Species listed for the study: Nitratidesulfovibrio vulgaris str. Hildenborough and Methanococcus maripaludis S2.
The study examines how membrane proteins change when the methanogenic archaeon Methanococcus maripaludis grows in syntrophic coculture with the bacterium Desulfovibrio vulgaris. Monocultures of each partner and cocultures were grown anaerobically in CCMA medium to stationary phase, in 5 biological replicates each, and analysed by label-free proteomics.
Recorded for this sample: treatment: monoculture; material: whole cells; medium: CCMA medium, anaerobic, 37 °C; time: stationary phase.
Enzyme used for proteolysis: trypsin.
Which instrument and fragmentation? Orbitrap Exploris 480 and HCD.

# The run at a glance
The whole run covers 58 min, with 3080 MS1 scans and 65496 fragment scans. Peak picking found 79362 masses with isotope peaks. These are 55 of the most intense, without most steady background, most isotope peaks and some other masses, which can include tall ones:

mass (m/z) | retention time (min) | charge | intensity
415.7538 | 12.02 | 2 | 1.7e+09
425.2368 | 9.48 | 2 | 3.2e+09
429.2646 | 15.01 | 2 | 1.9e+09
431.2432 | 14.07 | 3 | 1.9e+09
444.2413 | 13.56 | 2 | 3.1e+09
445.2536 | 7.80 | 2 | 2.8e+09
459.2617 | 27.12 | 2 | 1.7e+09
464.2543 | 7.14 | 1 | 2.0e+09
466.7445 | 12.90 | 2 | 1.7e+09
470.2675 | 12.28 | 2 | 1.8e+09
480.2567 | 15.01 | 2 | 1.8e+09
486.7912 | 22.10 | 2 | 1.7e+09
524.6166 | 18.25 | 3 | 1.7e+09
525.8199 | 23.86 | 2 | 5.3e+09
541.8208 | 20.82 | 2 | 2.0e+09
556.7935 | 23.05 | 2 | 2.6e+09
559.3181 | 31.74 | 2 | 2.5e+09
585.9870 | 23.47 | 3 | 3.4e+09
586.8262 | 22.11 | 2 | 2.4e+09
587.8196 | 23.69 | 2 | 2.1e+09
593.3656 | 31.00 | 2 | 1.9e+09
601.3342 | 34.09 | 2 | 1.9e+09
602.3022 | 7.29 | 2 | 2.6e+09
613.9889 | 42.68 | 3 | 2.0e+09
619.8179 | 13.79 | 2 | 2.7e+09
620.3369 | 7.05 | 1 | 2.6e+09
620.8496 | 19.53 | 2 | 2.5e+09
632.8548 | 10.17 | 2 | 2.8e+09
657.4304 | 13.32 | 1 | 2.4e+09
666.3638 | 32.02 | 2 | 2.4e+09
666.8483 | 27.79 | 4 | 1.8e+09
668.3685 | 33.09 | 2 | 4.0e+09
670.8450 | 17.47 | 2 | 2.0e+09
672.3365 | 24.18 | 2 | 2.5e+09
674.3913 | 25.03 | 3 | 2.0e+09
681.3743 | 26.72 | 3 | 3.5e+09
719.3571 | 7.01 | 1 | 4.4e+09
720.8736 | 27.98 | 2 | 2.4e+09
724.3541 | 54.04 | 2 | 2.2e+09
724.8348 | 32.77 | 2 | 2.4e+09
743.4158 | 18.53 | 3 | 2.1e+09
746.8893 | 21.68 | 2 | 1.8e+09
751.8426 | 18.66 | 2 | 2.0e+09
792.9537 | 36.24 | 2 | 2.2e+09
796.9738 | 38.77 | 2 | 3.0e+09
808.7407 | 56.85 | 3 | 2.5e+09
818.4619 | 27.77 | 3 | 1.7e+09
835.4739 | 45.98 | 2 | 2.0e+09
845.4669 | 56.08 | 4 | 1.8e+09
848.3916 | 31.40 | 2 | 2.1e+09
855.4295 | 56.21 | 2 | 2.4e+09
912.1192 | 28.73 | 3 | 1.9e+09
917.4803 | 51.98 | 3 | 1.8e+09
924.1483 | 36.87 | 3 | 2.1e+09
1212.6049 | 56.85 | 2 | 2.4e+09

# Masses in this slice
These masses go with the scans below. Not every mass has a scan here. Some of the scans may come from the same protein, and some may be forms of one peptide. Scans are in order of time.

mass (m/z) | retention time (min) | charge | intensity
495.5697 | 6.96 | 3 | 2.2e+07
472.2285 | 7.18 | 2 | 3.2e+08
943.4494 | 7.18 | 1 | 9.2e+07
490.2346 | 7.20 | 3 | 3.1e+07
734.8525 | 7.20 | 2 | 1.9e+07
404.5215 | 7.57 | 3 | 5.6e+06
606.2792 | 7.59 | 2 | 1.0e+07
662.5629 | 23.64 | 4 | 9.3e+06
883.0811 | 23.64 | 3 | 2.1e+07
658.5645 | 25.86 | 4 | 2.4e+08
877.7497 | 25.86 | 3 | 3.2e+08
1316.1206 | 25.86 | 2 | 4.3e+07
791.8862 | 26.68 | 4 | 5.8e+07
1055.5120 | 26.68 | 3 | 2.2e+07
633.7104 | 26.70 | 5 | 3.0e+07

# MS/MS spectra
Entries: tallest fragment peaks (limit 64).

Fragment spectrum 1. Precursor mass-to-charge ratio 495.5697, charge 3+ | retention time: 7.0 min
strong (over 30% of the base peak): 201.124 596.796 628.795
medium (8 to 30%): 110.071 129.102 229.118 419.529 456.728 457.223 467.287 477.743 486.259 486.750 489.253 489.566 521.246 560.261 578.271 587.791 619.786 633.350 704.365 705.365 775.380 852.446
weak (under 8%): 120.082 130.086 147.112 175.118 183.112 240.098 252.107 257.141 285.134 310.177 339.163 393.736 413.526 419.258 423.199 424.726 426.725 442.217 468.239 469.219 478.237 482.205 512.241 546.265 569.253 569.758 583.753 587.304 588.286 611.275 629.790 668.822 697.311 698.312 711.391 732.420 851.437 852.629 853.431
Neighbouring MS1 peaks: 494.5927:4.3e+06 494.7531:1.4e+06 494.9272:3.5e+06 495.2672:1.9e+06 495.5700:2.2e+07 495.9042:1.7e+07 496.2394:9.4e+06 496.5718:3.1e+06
Rank 1: DLTNEHSKHM(ox)TR (confidence 0.99)
Fragment matches: y10²⁺ = 628.795, a2 = 201.124, y10-CH4SO²⁺ = 596.796, y9²⁺ = 578.271, immonium H = 110.071, p-H2O³⁺ = 489.566, y7²⁺ = 456.728, b2 = 229.118, y11³⁺ = 457.223, y4 = 560.261, y10-H2O²⁺ = 619.786, y10³⁺ = 419.529, y6 = 775.380, y8²⁺ = 521.246, y1 = 175.118, y7-CH4SO²⁺ = 424.726, y3 = 423.199, y6-CH4SO = 711.391, y9-NH3²⁺ = 569.758, y8-H2O²⁺ = 512.241

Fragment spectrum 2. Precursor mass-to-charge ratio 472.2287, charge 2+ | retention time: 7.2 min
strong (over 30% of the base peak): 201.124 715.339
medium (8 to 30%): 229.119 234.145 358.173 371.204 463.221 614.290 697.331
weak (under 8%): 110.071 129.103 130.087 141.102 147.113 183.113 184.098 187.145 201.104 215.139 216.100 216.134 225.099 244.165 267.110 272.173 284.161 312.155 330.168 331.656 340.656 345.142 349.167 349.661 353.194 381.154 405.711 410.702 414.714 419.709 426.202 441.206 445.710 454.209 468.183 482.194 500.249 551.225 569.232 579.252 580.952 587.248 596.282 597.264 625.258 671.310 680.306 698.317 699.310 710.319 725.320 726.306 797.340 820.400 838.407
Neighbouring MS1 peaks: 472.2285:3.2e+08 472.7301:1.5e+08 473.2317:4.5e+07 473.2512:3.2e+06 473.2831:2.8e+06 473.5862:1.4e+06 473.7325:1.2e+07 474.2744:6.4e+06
Rank 1: DLTNEHSK (confidence 0.99)
Fragment matches: a2 = 201.124, y6 = 715.339, y5 = 614.290, b2 = 229.119, y6²⁺ = 358.173, y3 = 371.204, y6-H2O = 697.331, y2 = 234.145, p-H2O²⁺ = 463.221, y6-H2O²⁺ = 349.167, y4 = 500.249, y7²⁺ = 414.714, y6-NH3 = 698.317, immonium H = 110.071, y5-NH3 = 597.264, y1 = 147.113, y7-H2O²⁺ = 405.711, y3-H2O = 353.194, y5-H2O = 596.282, y1-H2O = 129.103, int EH = 267.110, y1-NH3 = 130.087, int HS = 225.099, int NEH = 381.154, y6-NH3²⁺ = 349.661, b3-H2O = 312.155, int NEHS = 468.183, b3 = 330.168, b6 = 710.319, int TN = 216.100, y2-H2O = 216.134, b4-H2O = 426.202, int LT-CO = 187.145, b7 = 797.340, int TNE = 345.142, int LT = 215.139

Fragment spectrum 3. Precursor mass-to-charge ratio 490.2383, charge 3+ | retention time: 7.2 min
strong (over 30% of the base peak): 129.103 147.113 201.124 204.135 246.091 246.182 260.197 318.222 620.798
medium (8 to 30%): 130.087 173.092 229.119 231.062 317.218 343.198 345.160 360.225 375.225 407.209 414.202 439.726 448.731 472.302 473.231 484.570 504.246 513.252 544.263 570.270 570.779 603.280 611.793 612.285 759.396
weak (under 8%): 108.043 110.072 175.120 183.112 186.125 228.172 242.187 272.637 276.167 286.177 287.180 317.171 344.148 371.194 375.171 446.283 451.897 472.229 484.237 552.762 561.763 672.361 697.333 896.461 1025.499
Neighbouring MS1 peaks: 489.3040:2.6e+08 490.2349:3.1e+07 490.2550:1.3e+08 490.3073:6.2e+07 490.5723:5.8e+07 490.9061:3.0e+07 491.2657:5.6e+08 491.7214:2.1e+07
Compared with scan 1, this peptide measures about 15.99 Da lighter. Recurring here: that scan's b2 and y1. Shifted by that mass, divided by the ion's charge: that scan's y3 to 407.209, y4 to 544.263, y6 to 759.396, y7²⁺ to 448.731, y8²⁺ to 513.252.
Rank 1: DLTNEHSKHMTR (confidence 0.99)
Fragment matches: a2 = 201.124, y10²⁺ = 620.798, y9²⁺ = 570.270, y7²⁺ = 448.731, y10-NH3²⁺ = 612.285, y4 = 544.263, y8-H2O²⁺ = 504.246, y6 = 759.396, b2 = 229.119, y3 = 407.209, y10-H2O²⁺ = 611.793, y10³⁺ = 414.202, y7-H2O²⁺ = 439.726, y8²⁺ = 513.252, immonium H = 110.072, y1 = 175.120, y4²⁺ = 272.637, y9-NH3²⁺ = 561.763, y5 = 672.361, y7 = 896.461, p-H2O³⁺ = 484.237, y2 = 276.167, y6-H2O²⁺ = 371.194, y11³⁺ = 451.897, y8 = 1025.499

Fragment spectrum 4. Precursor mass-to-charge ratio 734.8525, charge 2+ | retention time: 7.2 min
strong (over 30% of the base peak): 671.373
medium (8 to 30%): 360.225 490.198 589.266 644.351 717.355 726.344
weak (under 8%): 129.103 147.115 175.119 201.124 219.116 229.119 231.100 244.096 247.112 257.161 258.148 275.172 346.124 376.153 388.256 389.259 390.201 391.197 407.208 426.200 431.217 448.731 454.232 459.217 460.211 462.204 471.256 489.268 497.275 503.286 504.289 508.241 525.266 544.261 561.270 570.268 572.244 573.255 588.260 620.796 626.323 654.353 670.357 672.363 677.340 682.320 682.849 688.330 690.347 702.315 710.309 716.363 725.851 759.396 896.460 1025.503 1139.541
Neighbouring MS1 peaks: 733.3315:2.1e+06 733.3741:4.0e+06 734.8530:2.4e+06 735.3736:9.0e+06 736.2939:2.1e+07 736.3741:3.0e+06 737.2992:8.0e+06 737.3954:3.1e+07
Same neutral mass as scan 3, at another charge and at about the same time. Recurring here: that scan's y3, y5, y6, y7, y7²⁺, y8, y9²⁺ and y10²⁺.
Rank 1: DLTNEHSKHMTR (confidence 0.99)
Fragment matches: p-NH3²⁺ = 726.344, y10²⁺ = 620.796, p-H2O²⁺ = 725.851, y11²⁺ = 677.340, y7 = 896.460, y6 = 759.396, y9-H2O²⁺ = 561.270, b4-H2O = 426.200, y9²⁺ = 570.268, a2 = 201.124, y5 = 672.363, y7²⁺ = 448.731, y1 = 175.119, y5-H2O = 654.353, y9 = 1139.541, b2 = 229.119, y8 = 1025.503, y3 = 407.208, a6 = 682.320, b5 = 573.255, b6 = 710.309

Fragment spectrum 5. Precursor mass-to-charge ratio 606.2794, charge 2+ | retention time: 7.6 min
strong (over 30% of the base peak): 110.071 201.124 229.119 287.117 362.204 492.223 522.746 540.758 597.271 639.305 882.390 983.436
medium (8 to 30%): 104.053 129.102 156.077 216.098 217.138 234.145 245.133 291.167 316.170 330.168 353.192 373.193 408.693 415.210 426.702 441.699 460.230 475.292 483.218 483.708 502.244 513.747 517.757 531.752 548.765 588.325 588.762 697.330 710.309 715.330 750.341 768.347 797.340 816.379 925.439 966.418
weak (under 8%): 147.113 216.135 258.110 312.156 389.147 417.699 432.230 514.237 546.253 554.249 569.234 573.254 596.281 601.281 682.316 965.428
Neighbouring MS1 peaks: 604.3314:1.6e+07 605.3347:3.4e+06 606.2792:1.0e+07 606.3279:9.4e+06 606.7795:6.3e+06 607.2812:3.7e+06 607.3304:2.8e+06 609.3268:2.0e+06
Relative to scan 4, this peptide measures about 257.15 Da lighter. Shared peaks include scan 4's b2, b5 and b6. Moved by the same mass: scan 4's y5 to 415.210 (y3 here), y6 to 502.244 (y4 here), y7 to 639.305 (y5 here), y8 to 768.347 (y6 here), y9 to 882.390 (y7 here).
Rank 1: DLTNEHSKHM (confidence 0.99)
Fragment matches: a2 = 201.124, y2 = 287.117, y8²⁺ = 492.223, y8 = 983.436, b2 = 229.119, y5 = 639.305, y7 = 882.390, immonium H = 110.071, b9-H2O²⁺ = 522.746, p-H2O²⁺ = 597.271, b9²⁺ = 531.752, b8 = 925.439, y9²⁺ = 548.765, y4 = 502.244, y6 = 768.347, y7²⁺ = 441.699, y8-H2O²⁺ = 483.218, b7 = 797.340, b6 = 710.309, y3 = 415.210, y8-NH3²⁺ = 483.708, int HSK = 353.192, immonium M = 104.053, int TN = 216.098, b3 = 330.168, y8-NH3 = 966.418, y6-H2O = 750.341, int SK = 216.135, y8-H2O = 965.428, b5 = 573.254, a6 = 682.316, b3-H2O = 312.156

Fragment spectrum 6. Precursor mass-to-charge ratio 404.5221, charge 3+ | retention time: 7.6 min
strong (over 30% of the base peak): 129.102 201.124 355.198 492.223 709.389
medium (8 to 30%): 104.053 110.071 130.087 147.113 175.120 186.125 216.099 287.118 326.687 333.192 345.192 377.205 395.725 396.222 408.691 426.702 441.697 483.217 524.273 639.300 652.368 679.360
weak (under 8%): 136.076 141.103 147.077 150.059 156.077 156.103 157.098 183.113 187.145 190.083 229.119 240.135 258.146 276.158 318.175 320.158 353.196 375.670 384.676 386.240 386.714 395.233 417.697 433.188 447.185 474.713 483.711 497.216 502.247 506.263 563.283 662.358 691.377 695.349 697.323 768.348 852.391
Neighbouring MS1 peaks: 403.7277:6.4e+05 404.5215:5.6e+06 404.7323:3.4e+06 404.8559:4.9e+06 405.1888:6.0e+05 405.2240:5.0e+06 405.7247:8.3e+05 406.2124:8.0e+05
Same neutral mass as scan 5, at another charge and at about the same time. Recurring here: scan 5's b2, y2, y4, y5, y6, y7²⁺ and y8²⁺.
Rank 1: DLTNEHSKHM (confidence 0.99)
Fragment matches: a2 = 201.124, y8²⁺ = 492.223, y2 = 287.118, immonium H = 110.071, y7²⁺ = 441.697, immonium M = 104.053, y8-H2O²⁺ = 483.217, y5 = 639.300, b2 = 229.119, y4 = 502.247, y8-NH3²⁺ = 483.711, y6-H2O²⁺ = 375.670, y1 = 150.059, y6 = 768.348, y5²⁺ = 320.158, int HSK = 353.196, y7-NH3²⁺ = 433.188, y6²⁺ = 384.676

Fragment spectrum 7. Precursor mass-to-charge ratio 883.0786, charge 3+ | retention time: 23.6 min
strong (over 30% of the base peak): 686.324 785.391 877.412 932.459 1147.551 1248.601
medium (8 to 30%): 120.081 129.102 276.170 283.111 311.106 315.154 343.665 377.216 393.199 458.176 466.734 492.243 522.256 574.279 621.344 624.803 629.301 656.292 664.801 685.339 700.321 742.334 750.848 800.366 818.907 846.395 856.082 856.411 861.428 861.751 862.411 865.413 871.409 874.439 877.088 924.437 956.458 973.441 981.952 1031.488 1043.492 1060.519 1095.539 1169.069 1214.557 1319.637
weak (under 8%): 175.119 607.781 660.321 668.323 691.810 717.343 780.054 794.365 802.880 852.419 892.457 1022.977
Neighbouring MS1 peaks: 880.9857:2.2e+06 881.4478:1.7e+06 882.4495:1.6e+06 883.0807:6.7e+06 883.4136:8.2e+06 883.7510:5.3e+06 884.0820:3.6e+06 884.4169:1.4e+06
Rank 1: M(ox)YFKVDGVSGNNATSQFVGHDTTR (confidence 0.99)
Fragment matches: y6 = 686.324, y7 = 785.391, y8 = 932.459, y10 = 1147.551, y11 = 1248.601, p-NH3³⁺ = 877.412, b3 = 458.176, b2 = 311.106, b13²⁺ = 700.321, a2 = 283.111, y9 = 1060.519, b8 = 956.458, y20²⁺ = 1031.488, y4 = 492.243, y19²⁺ = 981.952, y5 = 629.301, b12²⁺ = 664.801, y3 = 377.216, y16²⁺ = 846.395, p-CH4SO³⁺ = 861.751, y18²⁺ = 924.437, b5 = 685.339, y2 = 276.170, y11²⁺ = 624.803, y10²⁺ = 574.279, y21²⁺ = 1095.539, b9 = 1043.492, b6 = 800.366, y12 = 1319.637, y6²⁺ = 343.665, y8²⁺ = 466.734, y7²⁺ = 393.199, b14-NH3²⁺ = 742.334, b11 = 1214.557, y19-NH3²⁺ = 973.441, b5-CH4SO = 621.344, immonium F = 120.081, y22²⁺ = 1169.069, b12-NH3²⁺ = 656.292, b14²⁺ = 750.848, y5²⁺ = 315.154, b11²⁺ = 607.781, y1 = 175.119, y12²⁺ = 660.321, y15²⁺ = 802.880, b8-CH4SO = 892.457, b15²⁺ = 794.365, y20-NH3²⁺ = 1022.977, b13-NH3²⁺ = 691.810, y13²⁺ = 717.343

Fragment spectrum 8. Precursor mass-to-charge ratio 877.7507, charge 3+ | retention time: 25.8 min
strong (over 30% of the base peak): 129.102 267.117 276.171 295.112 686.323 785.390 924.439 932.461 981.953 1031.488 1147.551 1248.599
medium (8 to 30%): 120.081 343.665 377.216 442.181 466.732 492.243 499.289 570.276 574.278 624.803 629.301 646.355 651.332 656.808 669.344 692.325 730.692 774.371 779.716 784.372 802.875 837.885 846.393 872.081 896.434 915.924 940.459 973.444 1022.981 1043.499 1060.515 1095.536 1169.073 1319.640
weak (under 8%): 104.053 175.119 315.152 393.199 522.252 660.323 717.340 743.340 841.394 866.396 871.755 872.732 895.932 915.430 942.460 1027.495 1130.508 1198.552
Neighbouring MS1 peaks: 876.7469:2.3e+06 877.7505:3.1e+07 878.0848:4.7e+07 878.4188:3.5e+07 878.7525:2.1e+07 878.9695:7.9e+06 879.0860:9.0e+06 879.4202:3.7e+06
Relative to scan 7, this peptide measures about 15.98 Da lighter. The peaks in common include that scan's y13²⁺, y15²⁺, y16²⁺, y18²⁺, y19²⁺, y20²⁺, y21²⁺ and y22²⁺. Shifted by that mass: that scan's b3 to 442.181, b5 to 669.344, b6 to 784.372, b8 to 940.459, b9 to 1027.495.
Rank 1: MYFKVDGVSGNNATSQFVGHDTTR (confidence 0.99)
Fragment matches: y6 = 686.323, y7 = 785.390, y10 = 1147.551, y8 = 932.461, a2 = 267.117, y19²⁺ = 981.953, b2 = 295.112, y2 = 276.171, y11 = 1248.599, y20²⁺ = 1031.488, y18²⁺ = 924.439, b5 = 669.344, y16²⁺ = 846.393, y4 = 492.243, y9 = 1060.515, p-NH3³⁺ = 872.081, b8 = 940.459, b6 = 784.372, y21²⁺ = 1095.536, y5 = 629.301, b3 = 442.181, y3 = 377.216, y21³⁺ = 730.692, y22³⁺ = 779.716, y20-NH3²⁺ = 1022.981, b13²⁺ = 692.325, y10²⁺ = 574.278, y11²⁺ = 624.803, immonium F = 120.081, b12²⁺ = 656.808, y22²⁺ = 1169.073, y15²⁺ = 802.875, y6²⁺ = 343.665, b5-H2O = 651.332, y12 = 1319.640, b4 = 570.276, y16-NH3²⁺ = 837.885, y8²⁺ = 466.732, y14²⁺ = 774.371, y18-NH3²⁺ = 915.924, y9-NH3 = 1043.499, y17²⁺ isotope = 896.434, y1 = 175.119, y7²⁺ = 393.199, b7 = 841.394, b11 = 1198.552, y8-NH3 = 915.430, p-H2O³⁺ = 871.755, y13²⁺ = 717.340, y5²⁺ = 315.152, b9 = 1027.495, y17²⁺ = 895.932, y12²⁺ = 660.323, y9-NH3²⁺ = 522.252, immonium M = 104.053

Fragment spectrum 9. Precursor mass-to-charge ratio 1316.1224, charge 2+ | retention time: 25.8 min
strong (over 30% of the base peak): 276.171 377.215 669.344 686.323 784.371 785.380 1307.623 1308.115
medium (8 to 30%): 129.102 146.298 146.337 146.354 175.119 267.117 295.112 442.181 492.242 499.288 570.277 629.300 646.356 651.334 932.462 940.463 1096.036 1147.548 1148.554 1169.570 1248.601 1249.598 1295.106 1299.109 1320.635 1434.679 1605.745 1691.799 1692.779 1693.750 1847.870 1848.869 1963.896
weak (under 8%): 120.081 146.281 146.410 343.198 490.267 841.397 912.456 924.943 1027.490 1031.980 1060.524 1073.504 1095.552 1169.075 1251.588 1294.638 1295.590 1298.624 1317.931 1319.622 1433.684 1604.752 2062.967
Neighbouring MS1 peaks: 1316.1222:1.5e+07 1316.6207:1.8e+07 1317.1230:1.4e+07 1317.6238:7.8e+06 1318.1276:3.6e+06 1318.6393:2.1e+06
The same neutral mass as scan 8, in a different charge state and at about the same time. Shared peaks include that scan's y5, y6, y8, y9, y10, y11, y12 and y22²⁺.
Rank 1: MYFKVDGVSGNNATSQFVGHDTTR (confidence 0.99)
Fragment matches: p-NH3²⁺ isotope = 1308.115, y6 = 686.323, b6 = 784.371, p-NH3²⁺ = 1307.623, y2 = 276.171, y3 = 377.215, b5 = 669.344, b2 = 295.112, y18 isotope = 1848.869, y4 = 492.242, b3 = 442.181, y8 = 932.462, b8 = 940.463, a2 = 267.117, y10 isotope = 1148.554, y10 = 1147.548, y11 isotope = 1249.598, y5 = 629.300, y15 isotope = 1605.745, y1 = 175.119, y11 = 1248.601, y18 = 1847.870, b4 = 570.277, b5-H2O = 651.334, y13 isotope = 1434.679, y12 isotope = 1320.635, y15 = 1604.752, int FKVD = 490.267, y12 = 1319.622, b7 = 841.397, b9 = 1027.490, y9 = 1060.524, y13 = 1433.684, int KVD = 343.198, b12-NH3 = 1295.590, immonium F = 120.081, y22²⁺ = 1169.075

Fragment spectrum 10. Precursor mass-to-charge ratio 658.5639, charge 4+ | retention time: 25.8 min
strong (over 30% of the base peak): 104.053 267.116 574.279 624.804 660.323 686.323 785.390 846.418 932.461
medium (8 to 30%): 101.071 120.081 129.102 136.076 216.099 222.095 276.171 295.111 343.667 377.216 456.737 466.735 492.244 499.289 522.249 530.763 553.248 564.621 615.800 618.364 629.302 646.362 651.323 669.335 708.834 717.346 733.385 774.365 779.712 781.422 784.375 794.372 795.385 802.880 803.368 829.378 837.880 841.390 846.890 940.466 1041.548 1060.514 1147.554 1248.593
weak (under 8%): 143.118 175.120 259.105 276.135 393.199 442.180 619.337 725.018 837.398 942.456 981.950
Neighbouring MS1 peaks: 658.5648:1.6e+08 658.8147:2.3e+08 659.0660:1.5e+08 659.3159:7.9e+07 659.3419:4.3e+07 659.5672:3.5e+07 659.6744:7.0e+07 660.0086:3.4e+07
Same neutral mass as scan 9, at another charge and at about the same time. The peaks in common include scan 9's y3, y4, y5, y6, y8, y9, y10 and y11.
Rank 1: MYFKVDGVSGNNATSQFVGHDTTR (confidence 0.99)
Fragment matches: y6 = 686.323, y11²⁺ = 624.804, a2 = 267.116, y7 = 785.390, y8 = 932.461, y10²⁺ = 574.279, y12²⁺ = 660.323, immonium M = 104.053, b2 = 295.111, b7 = 841.390, y16-NH3²⁺ = 837.880, y10 = 1147.554, y5 = 629.302, b8 = 940.466, y13²⁺ = 717.346, y4 = 492.244, y15²⁺ = 802.880, immonium F = 120.081, y14²⁺ = 774.365, y9-NH3²⁺ = 522.249, y2 = 276.171, y3 = 377.216, y6²⁺ = 343.667, y11 = 1248.593, y9 = 1060.514, y8²⁺ = 466.735, y15-NH3²⁺ = 794.372, y13-NH3²⁺ = 708.834, y9²⁺ = 530.763, immonium Y = 136.076, immonium Q = 101.071, int SQ = 216.099, b4-NH3 = 553.248, b6 = 784.375, y11-H2O²⁺ = 615.800, y22³⁺ = 779.712, y7²⁺ = 393.199, int QF = 276.135, y1 = 175.120, b3 = 442.180, int SGN = 259.105, y19²⁺ = 981.950

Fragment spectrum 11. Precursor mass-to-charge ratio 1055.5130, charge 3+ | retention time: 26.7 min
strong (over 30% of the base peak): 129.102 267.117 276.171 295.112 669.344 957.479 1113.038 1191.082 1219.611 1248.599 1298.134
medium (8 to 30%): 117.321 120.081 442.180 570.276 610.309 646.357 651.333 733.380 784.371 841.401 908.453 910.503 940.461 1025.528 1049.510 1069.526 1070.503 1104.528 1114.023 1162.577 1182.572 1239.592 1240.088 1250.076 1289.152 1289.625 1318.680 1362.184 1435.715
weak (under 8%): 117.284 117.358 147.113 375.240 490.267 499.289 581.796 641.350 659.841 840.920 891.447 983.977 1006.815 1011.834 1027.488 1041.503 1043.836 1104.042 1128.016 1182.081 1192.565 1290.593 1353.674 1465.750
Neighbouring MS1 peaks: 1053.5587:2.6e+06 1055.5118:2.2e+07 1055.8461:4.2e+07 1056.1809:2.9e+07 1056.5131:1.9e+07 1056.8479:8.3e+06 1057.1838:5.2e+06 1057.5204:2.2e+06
Against scan 8, this peptide measures about 533.29 Da heavier. Shared peaks include scan 8's b2, b3, b4, b5, b6, b7, b8 and b9. Moved by the same mass, divided by the ion's charge: scan 8's y3 to 910.503 (y7 here), y4 to 1025.528 (y8 here), y5 to 1162.577 (y9 here), y5²⁺ to 581.796 (y9²⁺ here), y6 to 1219.611 (y10 here).
Rank 1: MYFKVDGVSGNNATSQFVGHDTTREYLK (confidence 0.99)
Fragment matches: y23²⁺ = 1248.599, y24²⁺ = 1298.134, y22²⁺ = 1191.082, y20²⁺ = 1113.038, int FK = 276.171, b2 = 295.112, y1-H2O = 129.102, b5 = 669.344, a2 = 267.117, y10 = 1219.611, y26³⁺ = 957.479, b3 = 442.180, b6 = 784.371, y25³⁺ = 908.453, y9 = 1162.577, p-H2O³⁺ = 1049.510, b8 = 940.461, y19²⁺ = 1069.526, y25²⁺ = 1362.184, y23-NH3²⁺ = 1240.088, y7 = 910.503, b4 = 570.276, y24-NH3²⁺ = 1289.625, y10²⁺ = 610.309, b7 = 841.401, b5-H2O = 651.333, y8 = 1025.528, y26²⁺ = 1435.715, immonium F = 120.081, b20²⁺ = 1070.503, y11 = 1318.680, y20-NH3²⁺ = 1104.528, y22-NH3²⁺ = 1182.572, y23-H2O²⁺ = 1239.592, y12²⁺ = 733.380, y12 = 1465.750, y15²⁺ = 891.447, y9²⁺ = 581.796, int FKVD = 490.267, y27³⁺ = 1011.834, y17²⁺ = 983.977, a5 = 641.350, y11²⁺ = 659.841, y1 = 147.113, y14²⁺ = 840.920, b9 = 1027.488, y22-H2O²⁺ = 1182.081, y25-NH3²⁺ = 1353.674, y20-H2O²⁺ = 1104.042, int FKV = 375.240, b21²⁺ = 1128.016

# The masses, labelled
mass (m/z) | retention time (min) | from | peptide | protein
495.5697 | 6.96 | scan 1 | DLTNEHSKHM(ox)TR | rps3ae
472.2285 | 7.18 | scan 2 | DLTNEHSK | rps3ae
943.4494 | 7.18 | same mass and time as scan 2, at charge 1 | DLTNEHSK | rps3ae
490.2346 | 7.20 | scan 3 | DLTNEHSKHMTR | rps3ae
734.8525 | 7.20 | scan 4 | DLTNEHSKHMTR | rps3ae
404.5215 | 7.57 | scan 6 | DLTNEHSKHM | rps3ae
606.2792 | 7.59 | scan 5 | DLTNEHSKHM | rps3ae
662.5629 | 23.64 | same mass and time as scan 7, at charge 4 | M(ox)YFKVDGVSGNNATSQFVGHDTTR | rps3ae
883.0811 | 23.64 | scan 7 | M(ox)YFKVDGVSGNNATSQFVGHDTTR | rps3ae
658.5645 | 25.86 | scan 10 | MYFKVDGVSGNNATSQFVGHDTTR | rps3ae
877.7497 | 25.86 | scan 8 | MYFKVDGVSGNNATSQFVGHDTTR | rps3ae
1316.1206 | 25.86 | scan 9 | MYFKVDGVSGNNATSQFVGHDTTR | rps3ae
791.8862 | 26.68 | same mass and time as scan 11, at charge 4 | MYFKVDGVSGNNATSQFVGHDTTREYLK | rps3ae
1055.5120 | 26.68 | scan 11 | MYFKVDGVSGNNATSQFVGHDTTREYLK | rps3ae
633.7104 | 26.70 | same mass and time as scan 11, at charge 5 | MYFKVDGVSGNNATSQFVGHDTTREYLK | rps3ae

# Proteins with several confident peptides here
- Scans 1, 2, 3, 4, 5, 6, 7, 8, 9, 10 and 11: 5 peptides of Small ribosomal subunit protein eS1 (rps3ae, Q6LZG0). These scans cover residues 60-99 of its 225 residues.